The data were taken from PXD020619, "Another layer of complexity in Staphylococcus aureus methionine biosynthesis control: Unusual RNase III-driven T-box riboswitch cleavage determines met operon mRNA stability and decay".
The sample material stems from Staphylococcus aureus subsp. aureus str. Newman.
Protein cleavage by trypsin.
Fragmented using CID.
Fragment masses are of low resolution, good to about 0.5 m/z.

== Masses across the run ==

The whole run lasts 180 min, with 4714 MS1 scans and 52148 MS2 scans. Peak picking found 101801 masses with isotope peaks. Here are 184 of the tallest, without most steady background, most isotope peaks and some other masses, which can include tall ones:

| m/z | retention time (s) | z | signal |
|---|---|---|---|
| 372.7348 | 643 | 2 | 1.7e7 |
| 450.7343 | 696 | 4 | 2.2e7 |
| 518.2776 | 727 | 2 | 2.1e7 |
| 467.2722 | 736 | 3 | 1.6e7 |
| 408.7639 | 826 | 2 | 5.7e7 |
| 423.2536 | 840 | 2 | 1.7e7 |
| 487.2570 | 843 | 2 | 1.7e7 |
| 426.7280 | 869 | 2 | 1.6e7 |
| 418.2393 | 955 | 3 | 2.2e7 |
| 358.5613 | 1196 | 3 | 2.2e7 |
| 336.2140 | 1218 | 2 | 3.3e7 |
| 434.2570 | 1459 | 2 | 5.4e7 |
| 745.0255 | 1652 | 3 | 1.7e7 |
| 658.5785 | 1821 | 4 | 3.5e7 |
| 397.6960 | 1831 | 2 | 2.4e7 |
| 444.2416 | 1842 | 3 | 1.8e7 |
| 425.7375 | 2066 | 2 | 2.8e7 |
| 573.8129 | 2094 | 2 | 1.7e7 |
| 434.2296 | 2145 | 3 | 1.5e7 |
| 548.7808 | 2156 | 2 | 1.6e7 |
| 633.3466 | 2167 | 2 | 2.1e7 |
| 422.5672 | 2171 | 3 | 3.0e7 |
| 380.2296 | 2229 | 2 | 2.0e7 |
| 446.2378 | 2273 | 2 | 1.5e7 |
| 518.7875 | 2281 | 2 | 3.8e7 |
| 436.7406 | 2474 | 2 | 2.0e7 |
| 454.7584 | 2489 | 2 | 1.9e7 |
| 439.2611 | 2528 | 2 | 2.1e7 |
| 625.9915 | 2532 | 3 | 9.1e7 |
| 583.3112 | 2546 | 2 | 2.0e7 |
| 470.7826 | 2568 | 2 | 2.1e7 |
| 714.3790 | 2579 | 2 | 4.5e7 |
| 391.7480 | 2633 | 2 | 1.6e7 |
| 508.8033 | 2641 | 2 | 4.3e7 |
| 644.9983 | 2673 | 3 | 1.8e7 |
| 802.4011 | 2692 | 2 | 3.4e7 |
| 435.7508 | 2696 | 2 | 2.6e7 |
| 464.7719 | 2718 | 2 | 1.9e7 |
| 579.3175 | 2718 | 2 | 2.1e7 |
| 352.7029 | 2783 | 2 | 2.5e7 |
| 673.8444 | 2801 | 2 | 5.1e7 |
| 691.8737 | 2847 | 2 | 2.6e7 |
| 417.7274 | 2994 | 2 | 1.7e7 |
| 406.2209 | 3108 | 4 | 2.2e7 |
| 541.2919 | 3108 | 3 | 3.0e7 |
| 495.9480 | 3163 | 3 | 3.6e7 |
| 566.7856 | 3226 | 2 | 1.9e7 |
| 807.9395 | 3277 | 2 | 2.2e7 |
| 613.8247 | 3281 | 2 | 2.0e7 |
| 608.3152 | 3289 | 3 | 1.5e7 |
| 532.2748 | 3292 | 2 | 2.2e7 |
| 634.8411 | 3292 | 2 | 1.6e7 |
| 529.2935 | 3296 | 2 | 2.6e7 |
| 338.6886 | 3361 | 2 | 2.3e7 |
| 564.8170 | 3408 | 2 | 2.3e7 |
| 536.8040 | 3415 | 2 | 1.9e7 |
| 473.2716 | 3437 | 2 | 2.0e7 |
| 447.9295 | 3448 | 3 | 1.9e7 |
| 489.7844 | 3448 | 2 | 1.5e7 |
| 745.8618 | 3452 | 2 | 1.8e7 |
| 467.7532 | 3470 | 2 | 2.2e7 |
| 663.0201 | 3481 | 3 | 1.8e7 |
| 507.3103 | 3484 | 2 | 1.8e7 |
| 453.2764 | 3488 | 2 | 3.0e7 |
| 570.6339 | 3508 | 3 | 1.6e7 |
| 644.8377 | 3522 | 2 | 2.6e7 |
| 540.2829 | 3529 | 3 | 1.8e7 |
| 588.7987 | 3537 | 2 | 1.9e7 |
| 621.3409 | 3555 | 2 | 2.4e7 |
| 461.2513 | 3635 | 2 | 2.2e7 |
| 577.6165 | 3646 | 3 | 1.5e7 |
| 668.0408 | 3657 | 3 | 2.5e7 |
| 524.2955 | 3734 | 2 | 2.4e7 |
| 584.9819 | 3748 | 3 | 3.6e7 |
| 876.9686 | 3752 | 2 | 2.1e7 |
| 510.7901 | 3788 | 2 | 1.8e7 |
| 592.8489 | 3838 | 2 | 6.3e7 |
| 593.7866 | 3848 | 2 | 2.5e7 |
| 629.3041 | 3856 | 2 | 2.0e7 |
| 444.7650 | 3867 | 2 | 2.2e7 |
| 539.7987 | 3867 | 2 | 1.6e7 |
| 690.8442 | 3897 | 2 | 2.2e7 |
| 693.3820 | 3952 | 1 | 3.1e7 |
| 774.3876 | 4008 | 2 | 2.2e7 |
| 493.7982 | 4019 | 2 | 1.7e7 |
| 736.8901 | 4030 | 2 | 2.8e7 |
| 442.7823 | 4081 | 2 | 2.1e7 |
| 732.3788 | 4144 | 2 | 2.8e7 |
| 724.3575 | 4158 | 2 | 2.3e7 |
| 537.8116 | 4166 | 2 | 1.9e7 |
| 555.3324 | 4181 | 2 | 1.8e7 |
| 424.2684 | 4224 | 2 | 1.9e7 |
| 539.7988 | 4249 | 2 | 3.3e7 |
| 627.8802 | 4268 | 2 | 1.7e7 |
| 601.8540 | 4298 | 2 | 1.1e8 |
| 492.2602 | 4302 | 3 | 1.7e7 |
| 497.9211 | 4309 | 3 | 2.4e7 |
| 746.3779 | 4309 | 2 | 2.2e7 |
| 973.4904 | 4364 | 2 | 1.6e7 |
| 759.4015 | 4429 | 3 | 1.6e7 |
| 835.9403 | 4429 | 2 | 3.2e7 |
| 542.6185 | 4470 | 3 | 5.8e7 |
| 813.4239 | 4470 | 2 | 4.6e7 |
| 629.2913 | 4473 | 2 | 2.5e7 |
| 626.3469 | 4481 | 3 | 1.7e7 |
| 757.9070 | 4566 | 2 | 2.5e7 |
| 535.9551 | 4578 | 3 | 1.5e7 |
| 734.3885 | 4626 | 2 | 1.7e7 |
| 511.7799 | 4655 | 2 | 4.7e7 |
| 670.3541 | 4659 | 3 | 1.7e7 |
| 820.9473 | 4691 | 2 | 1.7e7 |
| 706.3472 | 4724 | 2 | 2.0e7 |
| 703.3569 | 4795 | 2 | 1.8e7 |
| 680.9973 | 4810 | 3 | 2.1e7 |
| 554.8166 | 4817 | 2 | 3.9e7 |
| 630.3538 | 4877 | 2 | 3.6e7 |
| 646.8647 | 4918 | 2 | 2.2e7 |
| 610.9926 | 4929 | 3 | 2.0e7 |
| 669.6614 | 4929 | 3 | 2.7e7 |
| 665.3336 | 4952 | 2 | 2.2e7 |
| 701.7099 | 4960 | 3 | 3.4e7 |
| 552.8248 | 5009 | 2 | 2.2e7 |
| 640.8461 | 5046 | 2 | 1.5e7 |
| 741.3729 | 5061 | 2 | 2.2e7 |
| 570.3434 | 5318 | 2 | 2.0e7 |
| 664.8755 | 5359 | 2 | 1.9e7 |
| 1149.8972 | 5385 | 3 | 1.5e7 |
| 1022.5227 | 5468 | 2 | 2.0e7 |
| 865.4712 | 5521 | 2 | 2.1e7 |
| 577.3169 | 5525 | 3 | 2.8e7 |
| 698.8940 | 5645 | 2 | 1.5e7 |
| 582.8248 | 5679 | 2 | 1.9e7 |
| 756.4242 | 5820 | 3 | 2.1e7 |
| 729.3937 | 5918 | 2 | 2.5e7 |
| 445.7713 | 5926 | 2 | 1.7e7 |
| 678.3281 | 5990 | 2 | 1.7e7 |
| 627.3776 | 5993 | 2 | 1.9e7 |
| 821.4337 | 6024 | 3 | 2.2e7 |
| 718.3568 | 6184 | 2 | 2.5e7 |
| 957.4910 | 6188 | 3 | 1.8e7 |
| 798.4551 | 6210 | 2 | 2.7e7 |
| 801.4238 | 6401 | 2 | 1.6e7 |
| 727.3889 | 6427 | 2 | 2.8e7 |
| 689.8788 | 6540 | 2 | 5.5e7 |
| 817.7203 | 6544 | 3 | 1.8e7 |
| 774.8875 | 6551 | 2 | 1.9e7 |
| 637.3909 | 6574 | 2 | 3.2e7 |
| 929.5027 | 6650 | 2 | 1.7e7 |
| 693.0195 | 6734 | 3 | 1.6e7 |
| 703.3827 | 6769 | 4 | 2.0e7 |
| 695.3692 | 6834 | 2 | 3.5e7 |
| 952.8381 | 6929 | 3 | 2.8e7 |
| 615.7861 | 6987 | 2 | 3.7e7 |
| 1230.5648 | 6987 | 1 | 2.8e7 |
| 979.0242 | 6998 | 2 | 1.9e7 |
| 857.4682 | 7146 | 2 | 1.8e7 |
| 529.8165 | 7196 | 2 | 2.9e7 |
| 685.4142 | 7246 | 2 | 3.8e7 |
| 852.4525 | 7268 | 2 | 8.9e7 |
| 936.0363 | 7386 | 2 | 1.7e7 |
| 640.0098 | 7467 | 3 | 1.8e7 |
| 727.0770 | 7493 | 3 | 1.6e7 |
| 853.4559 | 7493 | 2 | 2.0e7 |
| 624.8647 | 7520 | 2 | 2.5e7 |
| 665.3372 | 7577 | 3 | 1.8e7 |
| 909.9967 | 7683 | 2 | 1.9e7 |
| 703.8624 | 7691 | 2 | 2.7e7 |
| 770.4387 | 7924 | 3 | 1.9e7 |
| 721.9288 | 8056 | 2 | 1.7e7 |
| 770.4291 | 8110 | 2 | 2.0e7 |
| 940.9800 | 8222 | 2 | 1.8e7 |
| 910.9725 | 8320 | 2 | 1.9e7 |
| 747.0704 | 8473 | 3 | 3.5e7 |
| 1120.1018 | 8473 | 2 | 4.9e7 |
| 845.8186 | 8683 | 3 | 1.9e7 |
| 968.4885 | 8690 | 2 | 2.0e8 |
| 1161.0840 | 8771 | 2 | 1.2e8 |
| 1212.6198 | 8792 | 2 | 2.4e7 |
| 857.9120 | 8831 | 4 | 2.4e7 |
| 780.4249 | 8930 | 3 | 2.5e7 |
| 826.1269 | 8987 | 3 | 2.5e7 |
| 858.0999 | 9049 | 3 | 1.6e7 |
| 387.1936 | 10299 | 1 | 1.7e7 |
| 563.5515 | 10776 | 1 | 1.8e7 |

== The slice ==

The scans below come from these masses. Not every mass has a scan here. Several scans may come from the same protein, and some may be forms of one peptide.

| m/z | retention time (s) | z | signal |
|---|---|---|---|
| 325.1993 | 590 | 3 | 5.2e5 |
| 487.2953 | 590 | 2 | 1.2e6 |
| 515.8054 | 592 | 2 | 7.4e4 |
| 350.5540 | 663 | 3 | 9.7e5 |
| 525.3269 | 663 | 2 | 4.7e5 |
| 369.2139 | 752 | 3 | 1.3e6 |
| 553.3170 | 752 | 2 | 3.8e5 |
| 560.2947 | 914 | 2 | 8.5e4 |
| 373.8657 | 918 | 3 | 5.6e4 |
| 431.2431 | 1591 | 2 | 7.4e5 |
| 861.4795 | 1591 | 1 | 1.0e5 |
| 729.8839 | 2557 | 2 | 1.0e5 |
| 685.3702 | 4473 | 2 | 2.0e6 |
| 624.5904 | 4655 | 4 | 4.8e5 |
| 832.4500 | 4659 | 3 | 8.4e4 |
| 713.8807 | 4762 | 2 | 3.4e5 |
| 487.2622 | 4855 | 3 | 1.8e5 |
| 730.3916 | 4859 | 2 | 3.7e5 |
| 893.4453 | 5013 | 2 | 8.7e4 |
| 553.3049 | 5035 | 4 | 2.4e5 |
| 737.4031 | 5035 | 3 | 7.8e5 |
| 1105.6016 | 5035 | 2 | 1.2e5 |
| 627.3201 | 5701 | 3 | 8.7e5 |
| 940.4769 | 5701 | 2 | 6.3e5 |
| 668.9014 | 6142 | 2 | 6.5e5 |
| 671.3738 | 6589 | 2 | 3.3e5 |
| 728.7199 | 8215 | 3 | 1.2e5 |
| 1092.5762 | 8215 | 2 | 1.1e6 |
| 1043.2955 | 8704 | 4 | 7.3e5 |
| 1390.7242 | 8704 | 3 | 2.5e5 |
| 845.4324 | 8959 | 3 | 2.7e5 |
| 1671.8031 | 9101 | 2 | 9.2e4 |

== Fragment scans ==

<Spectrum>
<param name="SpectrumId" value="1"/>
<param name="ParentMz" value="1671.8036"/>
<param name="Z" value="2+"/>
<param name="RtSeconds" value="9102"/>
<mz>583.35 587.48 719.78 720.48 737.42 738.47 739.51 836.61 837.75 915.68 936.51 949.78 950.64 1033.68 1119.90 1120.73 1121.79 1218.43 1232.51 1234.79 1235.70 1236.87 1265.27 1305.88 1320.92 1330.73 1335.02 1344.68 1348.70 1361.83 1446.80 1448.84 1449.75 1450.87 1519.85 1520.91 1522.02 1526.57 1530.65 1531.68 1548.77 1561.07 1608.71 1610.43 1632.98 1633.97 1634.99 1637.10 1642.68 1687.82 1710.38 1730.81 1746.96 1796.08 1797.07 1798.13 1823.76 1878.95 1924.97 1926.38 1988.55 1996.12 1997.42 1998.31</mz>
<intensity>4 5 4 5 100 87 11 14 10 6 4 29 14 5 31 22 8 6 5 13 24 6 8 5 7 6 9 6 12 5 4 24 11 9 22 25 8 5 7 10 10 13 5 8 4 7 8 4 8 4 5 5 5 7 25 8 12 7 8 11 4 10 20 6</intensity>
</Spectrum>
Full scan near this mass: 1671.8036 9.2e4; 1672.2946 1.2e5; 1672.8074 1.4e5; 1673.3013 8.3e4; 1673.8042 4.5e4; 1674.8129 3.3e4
Candidate: WIDSSEVTDENAAEYLADVDGILVPGGFGFR
Estimated confidence: fairly high, 90%
Source protein: CTP synthase (pyrG, A6QIX1)
Annotation:
583.35  y5
720.48  y7-NH3
737.42  y7
836.61  y8
949.78  y9
950.64  y9 iso1
1033.68  b9
1119.90  y11
1120.73  y11 iso1
1234.79  y12
1330.73  b12-NH3
1448.84  y14
1449.75  y14 iso1
1519.85  y15
1520.91  y15 iso1
1530.65  b14-NH3
1632.98  y16
1796.08  y17
1823.76  b16
1924.97  y18
1996.12  y19

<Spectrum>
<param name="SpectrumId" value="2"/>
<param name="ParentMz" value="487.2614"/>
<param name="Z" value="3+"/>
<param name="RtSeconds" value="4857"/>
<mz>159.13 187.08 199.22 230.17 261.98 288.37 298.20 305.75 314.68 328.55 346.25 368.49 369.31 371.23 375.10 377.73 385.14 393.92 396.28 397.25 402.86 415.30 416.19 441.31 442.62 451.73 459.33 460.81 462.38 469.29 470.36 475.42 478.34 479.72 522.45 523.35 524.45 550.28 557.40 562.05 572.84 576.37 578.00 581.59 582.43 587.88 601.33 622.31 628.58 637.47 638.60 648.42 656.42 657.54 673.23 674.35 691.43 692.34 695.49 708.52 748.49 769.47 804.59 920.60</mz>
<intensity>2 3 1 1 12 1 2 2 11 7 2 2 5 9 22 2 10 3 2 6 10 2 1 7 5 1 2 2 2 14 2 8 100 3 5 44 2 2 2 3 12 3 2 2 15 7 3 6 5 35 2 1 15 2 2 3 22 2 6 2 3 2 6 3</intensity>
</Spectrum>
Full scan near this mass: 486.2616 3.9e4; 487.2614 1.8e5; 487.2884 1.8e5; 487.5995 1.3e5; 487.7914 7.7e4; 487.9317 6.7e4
Candidate: DAVRDVLDNTTLK
Estimated confidence: high, 99%
Source protein: Uncharacterized protein (NWMN_1528, A0A0H3K8V5)
Annotation:
159.13  a2
187.08  b2
346.25  y6^2
385.14  b7^2
402.86  y7^2
557.40  b5
576.37  y5
587.88  y10^2
637.47  y11^2
656.42  b6
657.54  b6 iso1
691.43  y6
692.34  y6 iso1
804.59  y7

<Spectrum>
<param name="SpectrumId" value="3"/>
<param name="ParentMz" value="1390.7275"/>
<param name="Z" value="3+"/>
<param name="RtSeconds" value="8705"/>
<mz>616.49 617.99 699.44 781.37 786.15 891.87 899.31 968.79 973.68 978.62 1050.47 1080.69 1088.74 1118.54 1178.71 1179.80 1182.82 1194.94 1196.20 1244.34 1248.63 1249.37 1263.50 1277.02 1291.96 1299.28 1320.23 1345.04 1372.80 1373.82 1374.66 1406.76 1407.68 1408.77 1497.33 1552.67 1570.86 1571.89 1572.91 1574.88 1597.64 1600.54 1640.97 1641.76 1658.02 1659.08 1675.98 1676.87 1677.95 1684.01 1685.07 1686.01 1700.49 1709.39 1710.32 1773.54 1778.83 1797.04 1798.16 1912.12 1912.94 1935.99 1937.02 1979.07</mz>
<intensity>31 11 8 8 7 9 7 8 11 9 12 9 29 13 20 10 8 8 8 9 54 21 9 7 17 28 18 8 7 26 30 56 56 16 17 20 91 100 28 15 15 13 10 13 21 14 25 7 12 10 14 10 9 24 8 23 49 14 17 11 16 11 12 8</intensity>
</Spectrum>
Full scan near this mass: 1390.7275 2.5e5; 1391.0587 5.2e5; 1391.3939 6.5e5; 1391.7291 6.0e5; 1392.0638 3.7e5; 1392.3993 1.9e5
Candidate: NVLGLEGAHSAELDPATPYPIIDLLPEQKDIEDLGGTLR
Estimated confidence: fairly high, 90%
Source protein: CTP synthase (pyrG, A6QIX1)
Annotation:
616.49  y6
786.15  y14^2
899.31  y16^2
968.79  b19^2
973.68  y9
978.62  b10
1088.74  y10
1118.54  y20^2
1178.71  b12
1179.80  b12 iso1
1244.34  b24^2
1248.63  y22^2
1291.96  b13 or b25-H2O^2
1345.04  y12
1373.82  y25-H2O^2
1406.76  b14
1407.68  b14 iso1
1570.86  y14
1571.89  y14 iso1
1574.88  b16
1658.02  b17-H2O
1659.08  b17-H2O iso1
1675.98  b17
1676.87  b17 iso1
1684.01  y15
1797.04  y16
1798.16  y16 iso1
1912.12  y17
1912.94  y17 iso1
1935.99  b19
1937.02  b19 iso1
1979.07  y37^2

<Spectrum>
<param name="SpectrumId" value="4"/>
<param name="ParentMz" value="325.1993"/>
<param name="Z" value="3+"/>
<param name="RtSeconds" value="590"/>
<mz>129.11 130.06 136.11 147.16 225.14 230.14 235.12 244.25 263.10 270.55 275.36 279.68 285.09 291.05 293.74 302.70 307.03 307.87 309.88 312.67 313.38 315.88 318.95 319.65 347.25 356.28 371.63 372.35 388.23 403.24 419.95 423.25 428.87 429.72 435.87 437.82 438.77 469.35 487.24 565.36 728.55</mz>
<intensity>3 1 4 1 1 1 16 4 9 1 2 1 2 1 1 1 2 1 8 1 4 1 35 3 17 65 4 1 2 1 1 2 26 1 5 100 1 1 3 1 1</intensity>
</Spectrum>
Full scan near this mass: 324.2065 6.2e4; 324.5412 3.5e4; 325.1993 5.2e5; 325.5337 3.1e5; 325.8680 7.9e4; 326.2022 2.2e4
Candidate: VYSHVLKK
Estimated confidence: high, 99%
Source protein: CTP synthase (pyrG, A6QIX1)
Annotation:
129.11  y1-H2O
136.11  imm(Y)
235.12  a2 or b4-H2O^2
263.10  b2
275.36  y2
318.95  prec-H2O^3
347.25  y6-H2O^2
356.28  y6^2
428.87  y7-H2O^2
437.82  y7^2

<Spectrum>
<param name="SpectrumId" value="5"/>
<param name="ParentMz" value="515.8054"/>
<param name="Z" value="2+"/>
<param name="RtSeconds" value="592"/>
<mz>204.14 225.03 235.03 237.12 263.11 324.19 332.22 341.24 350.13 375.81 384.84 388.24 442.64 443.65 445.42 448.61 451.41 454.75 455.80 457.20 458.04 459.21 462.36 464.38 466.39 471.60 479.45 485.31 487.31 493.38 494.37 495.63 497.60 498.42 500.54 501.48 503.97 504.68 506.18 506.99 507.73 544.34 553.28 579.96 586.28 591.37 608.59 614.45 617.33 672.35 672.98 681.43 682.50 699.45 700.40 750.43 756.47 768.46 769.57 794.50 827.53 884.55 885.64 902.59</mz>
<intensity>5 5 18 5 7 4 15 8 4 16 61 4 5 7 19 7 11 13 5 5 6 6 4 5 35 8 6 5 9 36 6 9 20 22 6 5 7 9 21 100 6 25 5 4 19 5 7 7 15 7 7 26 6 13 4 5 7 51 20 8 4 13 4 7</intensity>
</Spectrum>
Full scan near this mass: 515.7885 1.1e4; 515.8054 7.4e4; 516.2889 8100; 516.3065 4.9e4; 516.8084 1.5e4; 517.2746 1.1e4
Relative to scan 4, the neutral mass is about 57.02 Da heavier. Shared peaks include that scan's b2. Moved by the same mass, divided by the ion's charge: that scan's y2 to 332.22, y6^2 to 384.84, y7^2 to 466.39.
Candidate: VYSHVLK(+57.02)K
Estimated confidence: medium, 65%
Other contenders: VYSHVLKK(+57.02), very low, 10%
Source protein: CTP synthase (pyrG, A6QIX1), if the peptide is right
Annotation for the leading candidate:
235.03  a2 or b4-H2O^2
263.11  b2
332.22  y2
350.13  b3
375.81  y6-H2O^2
384.84  y6^2
445.42  y3
459.21  a4
466.39  y7^2
487.31  b4
506.99  prec-H2O^2
544.34  y4
586.28  b5
681.43  y5
682.50  y5 iso1
699.45  b6
700.40  b6 iso1
750.43  y6-H2O
768.46  y6
769.57  y6 iso1
884.55  b7
885.64  b7 iso1

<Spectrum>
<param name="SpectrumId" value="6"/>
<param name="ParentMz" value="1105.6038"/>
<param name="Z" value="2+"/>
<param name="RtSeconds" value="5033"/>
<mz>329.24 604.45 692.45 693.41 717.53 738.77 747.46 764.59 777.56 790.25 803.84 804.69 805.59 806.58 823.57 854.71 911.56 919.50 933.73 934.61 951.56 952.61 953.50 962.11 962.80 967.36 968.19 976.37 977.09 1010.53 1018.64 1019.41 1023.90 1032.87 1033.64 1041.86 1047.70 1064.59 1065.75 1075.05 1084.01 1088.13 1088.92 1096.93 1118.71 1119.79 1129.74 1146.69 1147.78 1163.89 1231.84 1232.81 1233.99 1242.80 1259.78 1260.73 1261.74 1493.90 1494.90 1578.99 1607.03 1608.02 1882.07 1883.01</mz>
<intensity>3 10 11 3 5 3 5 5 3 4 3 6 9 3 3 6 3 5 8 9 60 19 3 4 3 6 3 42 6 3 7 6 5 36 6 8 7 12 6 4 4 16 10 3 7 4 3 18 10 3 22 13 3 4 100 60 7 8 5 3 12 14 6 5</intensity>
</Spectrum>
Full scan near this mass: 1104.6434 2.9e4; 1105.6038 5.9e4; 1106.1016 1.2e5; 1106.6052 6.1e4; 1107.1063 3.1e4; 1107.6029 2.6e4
Candidate: RGDYLGGTVQVIPHITNEIK
Estimated confidence: high, 99%
Source protein: CTP synthase (pyrG, A6QIX1)
Annotation:
329.24  b3
604.45  y5
717.53  y6
747.46  b14^2
911.56  b17^2
919.50  b9
934.61  y8-NH3
951.56  y8
952.61  y8 iso1
976.37  b18^2
1018.64  y19-H2O^2
1032.87  b19^2
1064.59  y9
1065.75  y9 iso1
1096.93  prec-H2O^2
1118.71  a11
1129.74  b11-NH3
1146.69  b11
1147.78  b11 iso1
1163.89  y10
1231.84  a12
1242.80  b12-NH3
1259.78  b12
1260.73  b12 iso1
1493.90  b14
1494.90  b14 iso1
1578.99  a15
1607.03  b15
1608.02  b15 iso1
1882.07  y17
1883.01  y17 iso1

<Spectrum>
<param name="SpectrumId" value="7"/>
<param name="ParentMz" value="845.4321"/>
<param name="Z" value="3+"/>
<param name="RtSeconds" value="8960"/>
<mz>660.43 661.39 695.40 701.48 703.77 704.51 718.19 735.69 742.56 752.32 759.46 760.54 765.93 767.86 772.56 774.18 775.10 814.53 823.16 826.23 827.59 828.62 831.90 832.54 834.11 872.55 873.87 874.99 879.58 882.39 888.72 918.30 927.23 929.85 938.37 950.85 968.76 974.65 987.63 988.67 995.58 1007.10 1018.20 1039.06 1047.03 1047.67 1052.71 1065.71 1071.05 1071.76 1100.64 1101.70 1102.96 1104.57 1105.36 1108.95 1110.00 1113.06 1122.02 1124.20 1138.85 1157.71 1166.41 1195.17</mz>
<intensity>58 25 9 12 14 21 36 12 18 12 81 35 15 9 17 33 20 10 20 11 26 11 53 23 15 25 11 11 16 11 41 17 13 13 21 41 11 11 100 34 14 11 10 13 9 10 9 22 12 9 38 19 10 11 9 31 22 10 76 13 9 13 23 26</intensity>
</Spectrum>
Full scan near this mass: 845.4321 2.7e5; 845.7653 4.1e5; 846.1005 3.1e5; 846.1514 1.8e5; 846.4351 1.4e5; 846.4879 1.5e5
Candidate: YETQLDEWKQLLDIVNNLDGK
Estimated confidence: high, 99%
Source protein: CTP synthase (pyrG, A6QIX1)
Annotation:
660.43  y6
718.19  b11^2
735.69  y13^2
759.46  y7
760.54  y7 iso1
831.90  b13^2
872.55  y8
888.72  b14^2
950.85  y16^2
987.63  y9
988.67  y9 iso1
1007.10  y17^2
1071.05  y18^2
1100.64  y10
1101.70  y10 iso1
1108.95  b18^2
1122.02  y19^2
1166.41  b19^2

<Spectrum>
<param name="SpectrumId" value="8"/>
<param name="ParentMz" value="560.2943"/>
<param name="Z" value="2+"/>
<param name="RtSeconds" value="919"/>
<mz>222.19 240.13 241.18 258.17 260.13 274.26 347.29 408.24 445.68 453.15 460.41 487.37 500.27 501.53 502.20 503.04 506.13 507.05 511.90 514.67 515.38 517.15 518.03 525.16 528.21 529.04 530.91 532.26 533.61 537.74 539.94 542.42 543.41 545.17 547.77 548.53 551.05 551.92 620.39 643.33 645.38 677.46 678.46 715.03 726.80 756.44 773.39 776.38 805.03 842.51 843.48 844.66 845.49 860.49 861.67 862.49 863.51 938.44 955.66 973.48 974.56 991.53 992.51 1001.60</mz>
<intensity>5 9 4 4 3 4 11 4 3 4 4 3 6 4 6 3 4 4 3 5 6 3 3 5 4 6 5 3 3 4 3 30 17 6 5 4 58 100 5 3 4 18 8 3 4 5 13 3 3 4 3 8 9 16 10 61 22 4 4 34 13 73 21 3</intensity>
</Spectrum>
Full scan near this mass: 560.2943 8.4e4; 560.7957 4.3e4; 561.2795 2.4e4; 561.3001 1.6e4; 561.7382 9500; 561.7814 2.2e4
Candidate: KEGQGC(+57.02)ISLK
Estimated confidence: high, 99%
Source protein: Uncharacterized protein (NWMN_1528, A0A0H3K8V5)
Annotation:
240.13  b2-H2O
258.17  b2
347.29  y3
460.41  y4
500.27  b5
551.05  prec-H2O^2
620.39  y5
643.33  b6-NH3
677.46  y6
678.46  y6 iso1
756.44  b7-NH3
773.39  b7
842.51  b8-H2O
845.49  y8-NH3
860.49  b8
861.67  b8 iso1
862.49  y8
863.51  y8 iso1
973.48  b9
974.56  b9 iso1
991.53  y9
992.51  y9 iso1

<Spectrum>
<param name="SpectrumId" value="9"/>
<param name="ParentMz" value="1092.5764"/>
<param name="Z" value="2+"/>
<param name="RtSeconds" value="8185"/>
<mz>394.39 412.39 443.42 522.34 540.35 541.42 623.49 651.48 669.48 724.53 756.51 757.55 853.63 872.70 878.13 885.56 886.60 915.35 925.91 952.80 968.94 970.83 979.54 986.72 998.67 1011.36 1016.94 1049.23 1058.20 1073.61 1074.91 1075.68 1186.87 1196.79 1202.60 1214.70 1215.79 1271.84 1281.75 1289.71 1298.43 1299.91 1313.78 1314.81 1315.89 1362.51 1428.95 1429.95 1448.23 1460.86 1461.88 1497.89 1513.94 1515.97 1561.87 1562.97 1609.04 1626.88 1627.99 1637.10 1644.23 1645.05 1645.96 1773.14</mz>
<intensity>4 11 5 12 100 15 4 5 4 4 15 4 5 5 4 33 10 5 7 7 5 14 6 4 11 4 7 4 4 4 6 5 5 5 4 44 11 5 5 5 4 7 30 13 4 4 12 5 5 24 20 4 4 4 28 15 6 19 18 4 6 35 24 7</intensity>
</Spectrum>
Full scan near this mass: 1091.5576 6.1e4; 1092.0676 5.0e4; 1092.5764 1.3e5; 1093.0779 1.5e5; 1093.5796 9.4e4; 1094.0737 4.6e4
Candidate: LLEGPITFVESIESEPPAQK
Estimated confidence: high, 99%
Source protein: Uncharacterized protein (NWMN_1528, A0A0H3K8V5)
Annotation:
443.42  y4
522.34  y5-H2O
540.35  y5
541.42  y5 iso1
623.49  b6
651.48  y6-H2O
669.48  y6
724.53  b7
756.51  y7
757.55  y7 iso1
853.63  b8-H2O
885.56  y8
952.80  b9-H2O
970.83  y18-H2O^2 or b9
979.54  y18^2
998.67  y9
1186.87  b11
1196.79  y11-H2O
1214.70  y11
1215.79  y11 iso1
1271.84  a12
1281.75  b12-H2O
1299.91  b12
1313.78  y12
1314.81  y12 iso1
1428.95  b13
1429.95  b13 iso1
1460.86  y13
1461.88  y13 iso1
1497.89  b14-H2O
1515.97  b14
1561.87  y14
1562.97  y14 iso1
1626.88  b15-H2O
1627.99  b15-H2O iso1
1645.05  b15
1645.96  b15 iso1

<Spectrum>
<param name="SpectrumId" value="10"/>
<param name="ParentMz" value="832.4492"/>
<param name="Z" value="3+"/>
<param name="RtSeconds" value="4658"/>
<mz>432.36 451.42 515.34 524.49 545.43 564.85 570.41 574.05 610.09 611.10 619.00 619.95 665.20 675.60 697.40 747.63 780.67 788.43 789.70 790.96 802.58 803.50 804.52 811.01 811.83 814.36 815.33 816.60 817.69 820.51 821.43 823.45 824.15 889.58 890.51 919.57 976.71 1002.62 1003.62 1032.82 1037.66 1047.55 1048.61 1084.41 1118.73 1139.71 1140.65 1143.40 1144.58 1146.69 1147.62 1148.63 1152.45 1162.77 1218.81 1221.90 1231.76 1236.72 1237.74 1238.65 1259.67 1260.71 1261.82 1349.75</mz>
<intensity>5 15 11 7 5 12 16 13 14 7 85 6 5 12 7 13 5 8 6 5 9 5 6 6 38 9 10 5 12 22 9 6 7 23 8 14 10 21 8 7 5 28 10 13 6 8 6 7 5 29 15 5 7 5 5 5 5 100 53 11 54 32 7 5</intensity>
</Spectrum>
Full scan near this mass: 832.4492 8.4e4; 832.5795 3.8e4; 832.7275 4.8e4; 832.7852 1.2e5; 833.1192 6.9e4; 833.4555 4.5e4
Against scan 6, this peptide measures about 285.13 Da heavier. Recurring here: scan 6's b9, b11, b12, b14^2 and b19^2. Moved by the same mass: scan 6's y5 to 889.58 (y7 here), y6 to 1002.62 (y8 here), y8 to 1236.72 (y10 here), y9 to 1349.75 (y11 here).
Candidate: RGDYLGGTVQVIPHITNEIKER
Estimated confidence: high, 99%
Source protein: CTP synthase (pyrG, A6QIX1)
Annotation:
432.36  y3
524.49  b10^2
545.43  y4
564.85  b11-H2O^2
570.41  y9^2 or b16^3
574.05  b11^2
619.00  y10^2
675.60  y11^2
747.63  b14^2
788.43  y6
820.51  b8
821.43  b8 iso1
889.58  y7
890.51  y7 iso1
919.57  b9
1002.62  y8
1003.62  y8 iso1
1032.82  b19^2
1047.55  b10
1048.61  b10 iso1
1084.41  y19^2
1139.71  y9
1140.65  y9 iso1
1146.69  b11
1147.62  b11 iso1
1218.81  y10-H2O
1236.72  y10
1237.74  y10 iso1
1259.67  b12
1260.71  b12 iso1
1349.75  y11

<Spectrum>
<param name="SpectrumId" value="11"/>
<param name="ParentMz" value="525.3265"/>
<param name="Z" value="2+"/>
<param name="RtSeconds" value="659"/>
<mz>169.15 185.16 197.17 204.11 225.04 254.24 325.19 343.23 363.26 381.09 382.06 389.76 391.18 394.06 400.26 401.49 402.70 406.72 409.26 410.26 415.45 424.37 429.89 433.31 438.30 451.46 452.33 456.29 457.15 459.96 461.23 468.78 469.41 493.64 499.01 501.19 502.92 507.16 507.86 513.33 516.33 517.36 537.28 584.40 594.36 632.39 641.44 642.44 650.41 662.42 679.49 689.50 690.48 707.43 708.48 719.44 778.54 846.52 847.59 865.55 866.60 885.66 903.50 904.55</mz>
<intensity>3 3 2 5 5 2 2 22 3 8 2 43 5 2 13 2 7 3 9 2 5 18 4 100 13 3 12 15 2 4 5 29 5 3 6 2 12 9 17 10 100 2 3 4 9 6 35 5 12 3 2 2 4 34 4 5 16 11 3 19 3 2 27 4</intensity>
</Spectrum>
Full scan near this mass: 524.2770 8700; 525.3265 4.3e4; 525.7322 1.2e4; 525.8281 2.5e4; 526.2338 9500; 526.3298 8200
Candidate: none found

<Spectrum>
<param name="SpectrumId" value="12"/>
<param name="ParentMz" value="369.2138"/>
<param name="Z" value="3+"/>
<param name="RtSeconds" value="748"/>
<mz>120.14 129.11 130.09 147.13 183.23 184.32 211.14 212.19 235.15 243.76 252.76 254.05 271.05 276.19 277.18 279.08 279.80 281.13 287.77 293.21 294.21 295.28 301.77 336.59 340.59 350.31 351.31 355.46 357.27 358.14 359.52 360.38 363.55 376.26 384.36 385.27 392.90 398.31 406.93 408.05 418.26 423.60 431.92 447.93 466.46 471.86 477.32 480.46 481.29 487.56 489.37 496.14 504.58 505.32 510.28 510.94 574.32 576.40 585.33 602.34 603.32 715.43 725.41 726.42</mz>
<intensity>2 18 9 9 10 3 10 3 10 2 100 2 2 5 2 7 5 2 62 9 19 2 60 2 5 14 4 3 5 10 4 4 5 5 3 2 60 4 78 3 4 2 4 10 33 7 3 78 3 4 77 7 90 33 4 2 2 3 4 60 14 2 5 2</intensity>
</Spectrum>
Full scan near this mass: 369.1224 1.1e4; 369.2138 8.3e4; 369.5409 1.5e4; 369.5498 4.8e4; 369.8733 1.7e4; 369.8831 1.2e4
Candidate: PNRPHPIFK
Estimated confidence: high, 99%
Source protein: CTP synthase (pyrG, A6QIX1)
Annotation:
120.14  imm(F)
129.11  y1-H2O
147.13  y1
252.76  y4^2
276.19  y2-H2O
294.21  y2
301.77  b5^2
350.31  b6^2 or b3-H2O
406.93  b7^2
447.93  y7^2
480.46  b8^2
602.34  b5
603.32  b5 iso1

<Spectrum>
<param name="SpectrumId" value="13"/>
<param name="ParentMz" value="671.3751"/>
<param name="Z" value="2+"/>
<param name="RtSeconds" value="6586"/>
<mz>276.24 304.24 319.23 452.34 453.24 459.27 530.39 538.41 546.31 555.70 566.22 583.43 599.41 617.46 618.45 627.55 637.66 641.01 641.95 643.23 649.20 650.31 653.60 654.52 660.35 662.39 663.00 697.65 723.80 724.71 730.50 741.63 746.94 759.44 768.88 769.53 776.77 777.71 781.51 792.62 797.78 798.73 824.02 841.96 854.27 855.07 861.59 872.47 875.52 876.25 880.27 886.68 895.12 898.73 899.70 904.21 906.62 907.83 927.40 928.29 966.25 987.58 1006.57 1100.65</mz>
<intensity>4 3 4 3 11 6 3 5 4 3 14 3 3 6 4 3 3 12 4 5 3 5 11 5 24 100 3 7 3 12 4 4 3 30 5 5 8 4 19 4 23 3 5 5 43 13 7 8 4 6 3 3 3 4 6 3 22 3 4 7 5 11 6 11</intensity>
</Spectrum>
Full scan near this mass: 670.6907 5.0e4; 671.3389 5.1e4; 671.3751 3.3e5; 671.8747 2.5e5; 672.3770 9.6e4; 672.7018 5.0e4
Compared with scan 7, this peptide measures about 1192.54 Da lighter. The peaks in common include scan 7's y6, y7, y8, y9 and y10.
Candidate: QLLDIVNNLDGK
Estimated confidence: high, 99%
Source protein: CTP synthase (pyrG, A6QIX1)
Annotation:
319.23  y3
452.34  b4-H2O
453.24  b4-NH3
546.31  y5
566.22  b5-NH3
583.43  b5
660.35  y6
662.39  prec-H2O^2
759.44  y7
872.47  y8
987.58  y9
1006.57  b9-NH3
1100.65  y10

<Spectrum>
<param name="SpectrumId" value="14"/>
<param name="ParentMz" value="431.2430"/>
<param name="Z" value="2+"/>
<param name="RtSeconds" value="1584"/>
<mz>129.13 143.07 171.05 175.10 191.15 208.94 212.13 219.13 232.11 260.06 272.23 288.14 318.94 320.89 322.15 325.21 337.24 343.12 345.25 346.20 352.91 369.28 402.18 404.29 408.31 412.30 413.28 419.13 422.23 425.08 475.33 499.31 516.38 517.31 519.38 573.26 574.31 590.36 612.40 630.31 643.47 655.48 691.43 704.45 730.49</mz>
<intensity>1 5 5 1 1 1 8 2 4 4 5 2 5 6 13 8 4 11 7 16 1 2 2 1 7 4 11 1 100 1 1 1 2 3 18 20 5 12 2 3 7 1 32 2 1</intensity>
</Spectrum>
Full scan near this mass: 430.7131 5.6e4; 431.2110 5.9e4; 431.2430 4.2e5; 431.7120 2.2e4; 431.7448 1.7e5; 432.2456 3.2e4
Candidate: GITASSLGR
Estimated confidence: high, 99%
Source protein: CTP synthase (pyrG, A6QIX1)
Annotation:
143.07  a2
171.05  b2
175.10  y1
232.11  y2
272.23  b3
325.21  b4-H2O
337.24  y7-H2O^2
343.12  b4
345.25  y3
346.20  y7^2
412.30  b5-H2O
413.28  b5-NH3
422.23  prec-H2O^2
517.31  b6
519.38  y5
573.26  y6-NH3
574.31  y6-NH3 iso1
590.36  y6
630.31  b7
691.43  y7

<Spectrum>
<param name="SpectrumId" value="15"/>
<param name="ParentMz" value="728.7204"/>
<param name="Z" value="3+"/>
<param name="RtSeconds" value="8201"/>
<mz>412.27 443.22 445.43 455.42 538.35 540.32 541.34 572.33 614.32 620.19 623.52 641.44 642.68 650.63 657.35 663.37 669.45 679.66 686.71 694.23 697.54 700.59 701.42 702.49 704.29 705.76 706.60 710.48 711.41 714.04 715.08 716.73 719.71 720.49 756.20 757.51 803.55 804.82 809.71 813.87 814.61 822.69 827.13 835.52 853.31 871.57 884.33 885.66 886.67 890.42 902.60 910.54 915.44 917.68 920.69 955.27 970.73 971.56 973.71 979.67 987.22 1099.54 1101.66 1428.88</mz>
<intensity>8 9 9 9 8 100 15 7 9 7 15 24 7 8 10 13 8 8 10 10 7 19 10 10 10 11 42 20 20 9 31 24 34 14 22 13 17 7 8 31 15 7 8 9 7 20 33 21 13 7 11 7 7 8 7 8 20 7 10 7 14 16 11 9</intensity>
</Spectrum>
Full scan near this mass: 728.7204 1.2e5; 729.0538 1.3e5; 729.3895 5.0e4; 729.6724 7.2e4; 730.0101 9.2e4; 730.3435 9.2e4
Same neutral mass as scan 9, in a different charge state and at about the same time. Shared peaks include that scan's b6, b13, y4, y5, y6, y8 and y18^2.
Candidate: LLEGPITFVESIESEPPAQK
Estimated confidence: high, 99%
Source protein: Uncharacterized protein (NWMN_1528, A0A0H3K8V5)
Annotation:
443.22  y4
540.32  y5
541.34  y5 iso1
623.52  b6
641.44  b12-H2O^2
650.63  b12^2
657.35  y12^2
669.45  y6
715.08  b13^2
813.87  b15-H2O^2
871.57  b8 or b16^2
885.66  y8
915.44  y17^2
970.73  b9 or y18-H2O^2
979.67  y18^2
1099.54  b10
1428.88  b13

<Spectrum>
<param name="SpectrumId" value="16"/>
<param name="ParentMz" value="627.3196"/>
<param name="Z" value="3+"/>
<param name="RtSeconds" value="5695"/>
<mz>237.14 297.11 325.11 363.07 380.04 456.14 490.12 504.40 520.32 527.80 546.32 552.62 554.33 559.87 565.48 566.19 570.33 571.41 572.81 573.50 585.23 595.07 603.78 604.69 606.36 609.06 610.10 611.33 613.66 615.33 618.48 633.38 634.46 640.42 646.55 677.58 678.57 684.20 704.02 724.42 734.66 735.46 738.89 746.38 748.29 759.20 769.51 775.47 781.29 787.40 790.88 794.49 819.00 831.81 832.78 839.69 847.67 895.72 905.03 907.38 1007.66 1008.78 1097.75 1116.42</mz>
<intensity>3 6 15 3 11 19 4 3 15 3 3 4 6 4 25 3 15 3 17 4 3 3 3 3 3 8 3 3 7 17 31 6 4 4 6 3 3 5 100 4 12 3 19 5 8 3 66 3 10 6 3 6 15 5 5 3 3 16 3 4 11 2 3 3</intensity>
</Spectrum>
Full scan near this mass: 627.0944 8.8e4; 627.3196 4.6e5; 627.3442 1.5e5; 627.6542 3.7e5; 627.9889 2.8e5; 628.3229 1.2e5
Candidate: ENVMYVHC(+57.02)TLLPYIK
Estimated confidence: high, 99%
Source protein: CTP synthase (pyrG, A6QIX1)
Annotation:
325.11  b3-H2O
456.14  b4-H2O
504.40  y8^2
520.32  y4
572.81  y9^2
615.33  y5-H2O or b10-H2O^2
633.38  y5
704.02  y11^2
746.38  y6
769.51  y12^2
819.00  y13^2
847.67  y7
1007.66  y8
1008.78  y8 iso1

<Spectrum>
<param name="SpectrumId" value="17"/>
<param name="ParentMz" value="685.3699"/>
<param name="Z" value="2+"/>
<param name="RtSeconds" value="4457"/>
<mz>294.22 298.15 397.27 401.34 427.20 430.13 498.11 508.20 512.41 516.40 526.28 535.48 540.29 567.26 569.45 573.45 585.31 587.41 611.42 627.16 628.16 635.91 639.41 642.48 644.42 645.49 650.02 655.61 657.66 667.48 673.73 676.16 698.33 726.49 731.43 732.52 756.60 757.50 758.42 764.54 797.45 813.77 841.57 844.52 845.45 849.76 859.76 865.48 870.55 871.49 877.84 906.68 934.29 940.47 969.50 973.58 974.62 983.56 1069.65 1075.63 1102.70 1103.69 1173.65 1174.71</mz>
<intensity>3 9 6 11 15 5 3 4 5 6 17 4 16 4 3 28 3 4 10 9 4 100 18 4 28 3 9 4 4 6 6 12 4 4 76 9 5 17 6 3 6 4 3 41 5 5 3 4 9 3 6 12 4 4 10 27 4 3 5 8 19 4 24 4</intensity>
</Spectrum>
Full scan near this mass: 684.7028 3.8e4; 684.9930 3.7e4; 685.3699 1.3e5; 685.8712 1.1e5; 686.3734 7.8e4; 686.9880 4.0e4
Candidate: VPAEEISAGDIIR
Estimated confidence: high, 99%
Source protein: Uncharacterized protein (NWMN_1528, A0A0H3K8V5)
Annotation:
397.27  b4
401.34  y3
508.20  b5-H2O
516.40  y4
526.28  b5
573.45  y5
587.41  y11^2
611.42  a6
635.91  y12^2
639.41  b6
644.42  y6
645.49  y6 iso1
726.49  b7
731.43  y7
732.52  y7 iso1
797.45  b8
844.52  y8
845.45  y8 iso1
969.50  b10
973.58  y9
974.62  y9 iso1
1102.70  y10
1103.69  y10 iso1
1173.65  y11
1174.71  y11 iso1

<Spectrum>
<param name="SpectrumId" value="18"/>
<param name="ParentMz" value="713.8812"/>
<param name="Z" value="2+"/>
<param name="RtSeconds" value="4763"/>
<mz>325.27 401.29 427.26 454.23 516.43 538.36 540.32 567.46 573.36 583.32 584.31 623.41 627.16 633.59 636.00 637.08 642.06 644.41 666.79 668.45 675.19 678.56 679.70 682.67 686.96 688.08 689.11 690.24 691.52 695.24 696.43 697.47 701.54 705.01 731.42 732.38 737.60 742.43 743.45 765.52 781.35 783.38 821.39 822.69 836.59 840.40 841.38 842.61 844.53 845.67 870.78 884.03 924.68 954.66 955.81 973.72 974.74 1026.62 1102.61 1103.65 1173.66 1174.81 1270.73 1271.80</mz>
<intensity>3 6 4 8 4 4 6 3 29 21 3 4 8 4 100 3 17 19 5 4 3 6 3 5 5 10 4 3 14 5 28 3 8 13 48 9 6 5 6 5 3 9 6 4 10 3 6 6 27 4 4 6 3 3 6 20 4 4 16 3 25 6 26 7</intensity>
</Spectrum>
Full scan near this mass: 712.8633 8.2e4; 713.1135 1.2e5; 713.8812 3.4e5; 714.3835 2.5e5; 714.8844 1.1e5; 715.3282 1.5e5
Against scan 17, this peptide measures about 57.02 Da heavier. Recurring here: scan 17's y5, y6, y7, y8, y9, y10, y11 and y12^2. Moved by the same mass: that scan's b4 to 454.23, b5 to 583.32, b6 to 696.43, b7 to 783.38, b10 to 1026.62.
Candidate: (+57.02)-VPAEEISAGDIIR
Estimated confidence: fairly high, 85%
Source protein: Uncharacterized protein (NWMN_1528, A0A0H3K8V5)
Annotation:
325.27  b3
401.29  y3
454.23  b4
516.43  y4
573.36  y5
583.32  b5
584.31  b5 iso1
636.00  y12^2
644.41  y6
668.45  a6
696.43  b6
697.47  b6 iso1
705.01  prec-H2O^2
731.42  y7
732.38  y7 iso1
783.38  b7
836.59  b8-H2O
844.53  y8
845.67  y8 iso1
973.72  y9
974.74  y9 iso1
1026.62  b10
1102.61  y10
1103.65  y10 iso1
1173.66  y11
1174.81  y11 iso1
1270.73  y12
1271.80  y12 iso1

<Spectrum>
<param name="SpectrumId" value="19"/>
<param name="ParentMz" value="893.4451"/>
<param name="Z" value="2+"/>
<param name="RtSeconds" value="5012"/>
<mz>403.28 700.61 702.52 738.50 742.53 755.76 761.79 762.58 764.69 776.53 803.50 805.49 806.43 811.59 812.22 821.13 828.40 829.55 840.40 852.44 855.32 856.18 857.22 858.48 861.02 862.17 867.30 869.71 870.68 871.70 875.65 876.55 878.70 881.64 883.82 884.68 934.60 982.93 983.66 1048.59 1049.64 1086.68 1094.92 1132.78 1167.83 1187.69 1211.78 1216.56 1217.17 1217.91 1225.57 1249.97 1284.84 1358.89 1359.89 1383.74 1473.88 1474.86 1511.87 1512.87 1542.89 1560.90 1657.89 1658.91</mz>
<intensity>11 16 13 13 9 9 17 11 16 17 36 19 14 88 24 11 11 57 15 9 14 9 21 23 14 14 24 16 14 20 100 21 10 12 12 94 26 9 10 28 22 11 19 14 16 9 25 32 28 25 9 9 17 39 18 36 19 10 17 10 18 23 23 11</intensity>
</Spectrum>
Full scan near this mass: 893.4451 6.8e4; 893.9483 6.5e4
Candidate: KPSDFYNMTSLVQGAK
Estimated confidence: high, 99%
Source protein: 4,4'-diapophytoene desaturase (4,4'-diaponeurosporene-forming) (crtN, O07855)
Annotation:
403.28  y4
702.52  y7
738.50  b6
803.50  y8
811.59  b15-H2O^2
829.55  y15^2
852.44  b7
884.68  prec-H2O^2
934.60  y9
983.66  b8
1048.59  y10
1049.64  y10 iso1
1211.78  y11
1284.84  b11
1358.89  y12
1359.89  y12 iso1
1383.74  b12
1473.88  y13
1474.86  y13 iso1
1511.87  b13
1512.87  b13 iso1
1542.89  y14-H2O
1560.90  y14
1657.89  y15
1658.91  y15 iso1

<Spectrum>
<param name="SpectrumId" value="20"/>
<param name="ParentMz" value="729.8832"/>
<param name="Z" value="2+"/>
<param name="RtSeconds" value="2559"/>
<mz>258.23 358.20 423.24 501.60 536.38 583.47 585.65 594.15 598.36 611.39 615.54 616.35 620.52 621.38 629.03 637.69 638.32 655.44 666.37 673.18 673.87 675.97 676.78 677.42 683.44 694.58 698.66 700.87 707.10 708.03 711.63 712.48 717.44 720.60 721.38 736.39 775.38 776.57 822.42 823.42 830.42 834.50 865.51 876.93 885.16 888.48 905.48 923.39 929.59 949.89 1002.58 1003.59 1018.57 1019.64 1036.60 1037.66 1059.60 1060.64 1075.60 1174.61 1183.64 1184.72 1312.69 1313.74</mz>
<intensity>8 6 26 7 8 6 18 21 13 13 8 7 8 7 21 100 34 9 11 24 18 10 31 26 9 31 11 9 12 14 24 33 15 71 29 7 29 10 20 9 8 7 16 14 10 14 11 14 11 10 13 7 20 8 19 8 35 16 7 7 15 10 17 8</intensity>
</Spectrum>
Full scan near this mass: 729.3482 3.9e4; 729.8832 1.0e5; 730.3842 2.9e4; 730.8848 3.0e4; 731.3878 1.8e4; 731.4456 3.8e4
Candidate: IASQGHEVTIFEK
Estimated confidence: high, 99%
Source protein: 4,4'-diapophytoene desaturase (4,4'-diaponeurosporene-forming) (crtN, O07855)
Annotation:
258.23  y2-H2O
423.24  y3
536.38  y4
583.47  b11-H2O^2
637.69  y11^2
720.60  prec-H2O^2
736.39  y6
822.42  b8
823.42  b8 iso1
865.51  y7
905.48  b9-H2O
923.39  b9
1002.58  y8
1003.59  y8 iso1
1018.57  b10-H2O
1019.64  b10-H2O iso1
1036.60  b10
1037.66  b10 iso1
1059.60  y9
1060.64  y9 iso1
1183.64  b11
1184.72  b11 iso1
1312.69  b12
1313.74  b12 iso1

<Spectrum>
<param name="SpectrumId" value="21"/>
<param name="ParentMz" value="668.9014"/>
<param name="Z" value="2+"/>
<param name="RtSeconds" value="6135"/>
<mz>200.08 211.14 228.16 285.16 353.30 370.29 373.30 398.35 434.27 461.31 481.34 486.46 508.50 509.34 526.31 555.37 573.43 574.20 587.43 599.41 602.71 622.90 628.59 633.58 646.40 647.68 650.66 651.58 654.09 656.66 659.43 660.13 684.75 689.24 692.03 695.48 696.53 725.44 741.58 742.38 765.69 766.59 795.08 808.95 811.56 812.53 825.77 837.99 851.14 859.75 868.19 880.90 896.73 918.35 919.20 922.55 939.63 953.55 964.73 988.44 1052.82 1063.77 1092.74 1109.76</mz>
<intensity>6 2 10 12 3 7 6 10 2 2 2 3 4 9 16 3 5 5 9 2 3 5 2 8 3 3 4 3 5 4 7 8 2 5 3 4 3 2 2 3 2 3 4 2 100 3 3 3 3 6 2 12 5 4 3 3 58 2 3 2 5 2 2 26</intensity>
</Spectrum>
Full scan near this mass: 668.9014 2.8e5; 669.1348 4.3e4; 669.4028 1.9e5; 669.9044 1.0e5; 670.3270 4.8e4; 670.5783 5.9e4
Candidate: (+57.02)-GLGIQPDLIVVR
Estimated confidence: medium, 65%
Source protein: CTP synthase (pyrG, A6QIX1), if the peptide is right
Annotation:
228.16  b2
285.16  b3
370.29  a4
373.30  y3
398.35  b4
486.46  y4
509.34  b5-NH3
526.31  b5
555.37  y10^2
599.41  y5
660.13  prec-H2O^2
811.56  y7
812.53  y7 iso1
922.55  y8-NH3
939.63  y8
964.73  b9
1063.77  b10
1092.74  y10-NH3
1109.76  y10

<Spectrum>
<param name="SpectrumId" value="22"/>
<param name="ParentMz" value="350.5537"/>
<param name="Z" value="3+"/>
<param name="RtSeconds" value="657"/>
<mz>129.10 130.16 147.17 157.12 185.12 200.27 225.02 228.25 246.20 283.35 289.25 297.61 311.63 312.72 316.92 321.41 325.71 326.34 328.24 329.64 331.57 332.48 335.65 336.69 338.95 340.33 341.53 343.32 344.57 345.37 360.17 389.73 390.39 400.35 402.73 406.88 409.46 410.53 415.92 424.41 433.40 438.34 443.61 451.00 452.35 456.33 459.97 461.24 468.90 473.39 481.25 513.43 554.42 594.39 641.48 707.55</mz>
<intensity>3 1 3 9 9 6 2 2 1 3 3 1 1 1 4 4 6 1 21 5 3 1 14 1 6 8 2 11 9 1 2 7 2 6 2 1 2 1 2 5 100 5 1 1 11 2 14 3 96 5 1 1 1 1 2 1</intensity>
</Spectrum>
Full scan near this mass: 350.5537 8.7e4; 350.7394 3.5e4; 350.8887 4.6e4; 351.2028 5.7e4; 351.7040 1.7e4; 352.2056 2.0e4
Candidate: none found

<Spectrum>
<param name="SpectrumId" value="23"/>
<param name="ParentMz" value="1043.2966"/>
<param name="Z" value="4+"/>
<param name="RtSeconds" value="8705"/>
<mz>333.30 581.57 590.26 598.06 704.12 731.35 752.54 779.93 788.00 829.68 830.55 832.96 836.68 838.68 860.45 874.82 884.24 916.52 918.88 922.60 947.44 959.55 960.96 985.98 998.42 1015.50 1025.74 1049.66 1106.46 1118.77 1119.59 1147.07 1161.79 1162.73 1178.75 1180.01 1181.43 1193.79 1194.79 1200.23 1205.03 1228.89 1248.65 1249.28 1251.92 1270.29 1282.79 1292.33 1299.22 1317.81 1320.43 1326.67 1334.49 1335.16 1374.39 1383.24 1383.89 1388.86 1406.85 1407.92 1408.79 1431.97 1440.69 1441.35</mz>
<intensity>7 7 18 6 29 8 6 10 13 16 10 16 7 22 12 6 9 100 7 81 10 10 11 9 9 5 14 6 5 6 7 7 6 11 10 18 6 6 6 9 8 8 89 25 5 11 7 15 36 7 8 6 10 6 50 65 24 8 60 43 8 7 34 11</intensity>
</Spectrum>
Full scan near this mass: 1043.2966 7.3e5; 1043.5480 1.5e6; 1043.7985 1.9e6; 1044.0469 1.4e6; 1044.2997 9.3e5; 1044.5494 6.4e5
Candidate: NVLGLEGAHSAELDPATPYPIIDLLPEQKDIEDLGGTLR
Estimated confidence: low, 60%
Source protein: CTP synthase (pyrG, A6QIX1), if the peptide is right
Annotation:
590.26  b12^2
704.12  b14^2
731.35  y7
752.54  b15^2
788.00  b16^2
838.68  b17^2
860.45  y8
922.60  y25^3
959.55  b19-H2O^2
998.42  y27^3
1049.66  b11
1178.75  b12 or b23-H2O^2
1248.65  y22^2
1326.67  y12-H2O
1334.49  y24^2
1406.85  b14
1407.92  b14 iso1
1440.69  y26^2

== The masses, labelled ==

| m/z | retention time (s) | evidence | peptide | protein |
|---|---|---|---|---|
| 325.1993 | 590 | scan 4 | VYSHVLKK | pyrG |
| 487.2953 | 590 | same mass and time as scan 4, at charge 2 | VYSHVLKK | pyrG |
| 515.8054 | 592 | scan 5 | VYSHVLK(+57.02)K (uncertain) | pyrG, if the peptide is right |
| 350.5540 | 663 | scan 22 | unknown | - |
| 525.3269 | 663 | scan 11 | unknown | - |
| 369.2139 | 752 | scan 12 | PNRPHPIFK | pyrG |
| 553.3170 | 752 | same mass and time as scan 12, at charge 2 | PNRPHPIFK | pyrG |
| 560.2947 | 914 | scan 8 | KEGQGC(+57.02)ISLK | Uncharacterized protein (A0A0H3K8V5) |
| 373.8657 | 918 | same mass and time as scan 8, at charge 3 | KEGQGC(+57.02)ISLK | Uncharacterized protein (A0A0H3K8V5) |
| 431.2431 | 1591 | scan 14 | GITASSLGR | pyrG |
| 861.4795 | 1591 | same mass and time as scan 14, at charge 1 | GITASSLGR | pyrG |
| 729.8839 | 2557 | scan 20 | IASQGHEVTIFEK | crtN |
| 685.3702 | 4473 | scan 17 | VPAEEISAGDIIR | Uncharacterized protein (A0A0H3K8V5) |
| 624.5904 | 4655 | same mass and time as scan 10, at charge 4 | RGDYLGGTVQVIPHITNEIKER | pyrG |
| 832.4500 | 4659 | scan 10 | RGDYLGGTVQVIPHITNEIKER | pyrG |
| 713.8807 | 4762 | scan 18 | (+57.02)-VPAEEISAGDIIR | Uncharacterized protein (A0A0H3K8V5) |
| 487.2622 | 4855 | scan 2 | DAVRDVLDNTTLK | Uncharacterized protein (A0A0H3K8V5) |
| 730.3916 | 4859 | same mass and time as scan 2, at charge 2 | DAVRDVLDNTTLK | Uncharacterized protein (A0A0H3K8V5) |
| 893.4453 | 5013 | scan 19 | KPSDFYNMTSLVQGAK | crtN |
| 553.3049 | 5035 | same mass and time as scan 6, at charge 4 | RGDYLGGTVQVIPHITNEIK | pyrG |
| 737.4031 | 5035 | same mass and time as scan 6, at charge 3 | RGDYLGGTVQVIPHITNEIK | pyrG |
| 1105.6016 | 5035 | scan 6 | RGDYLGGTVQVIPHITNEIK | pyrG |
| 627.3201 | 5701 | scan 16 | ENVMYVHC(+57.02)TLLPYIK | pyrG |
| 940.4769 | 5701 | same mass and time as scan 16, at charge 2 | ENVMYVHC(+57.02)TLLPYIK | pyrG |
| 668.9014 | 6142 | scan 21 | (+57.02)-GLGIQPDLIVVR (uncertain) | pyrG, if the peptide is right |
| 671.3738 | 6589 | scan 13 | QLLDIVNNLDGK | pyrG |
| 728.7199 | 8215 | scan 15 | LLEGPITFVESIESEPPAQK | Uncharacterized protein (A0A0H3K8V5) |
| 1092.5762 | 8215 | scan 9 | LLEGPITFVESIESEPPAQK | Uncharacterized protein (A0A0H3K8V5) |
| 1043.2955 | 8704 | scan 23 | NVLGLEGAHSAELDPATPYPIIDLLPEQKDIEDLGGTLR (uncertain) | pyrG, if the peptide is right |
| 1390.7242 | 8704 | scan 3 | NVLGLEGAHSAELDPATPYPIIDLLPEQKDIEDLGGTLR | pyrG |
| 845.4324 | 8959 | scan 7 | YETQLDEWKQLLDIVNNLDGK | pyrG |
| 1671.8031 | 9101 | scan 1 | WIDSSEVTDENAAEYLADVDGILVPGGFGFR | pyrG |

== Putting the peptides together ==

- Scans 1, 3, 4, 6, 7, 10, 12, 13, 14 and 16: 10 peptides of CTP synthase (pyrG, A6QIX1). These scans cover residues 18-26, 94-101, 104-125, 168-182, 271-291, 329-359, 395-433 and 515-523 of its 536 residues. Scans 5, 21 and 23 may belong here too.
- Scans 2, 8, 9, 15, 17 and 18: 4 peptides of Uncharacterized protein (NWMN_1528, A0A0H3K8V5). These scans cover residues 20-29, 69-101 and 109-121 of its 140 residues.
- Scans 19 and 20: 2 peptides of 4,4'-diapophytoene desaturase (4,4'-diaponeurosporene-forming) (crtN, O07855). These scans cover residues 19-31 and 145-160 of its 502 residues.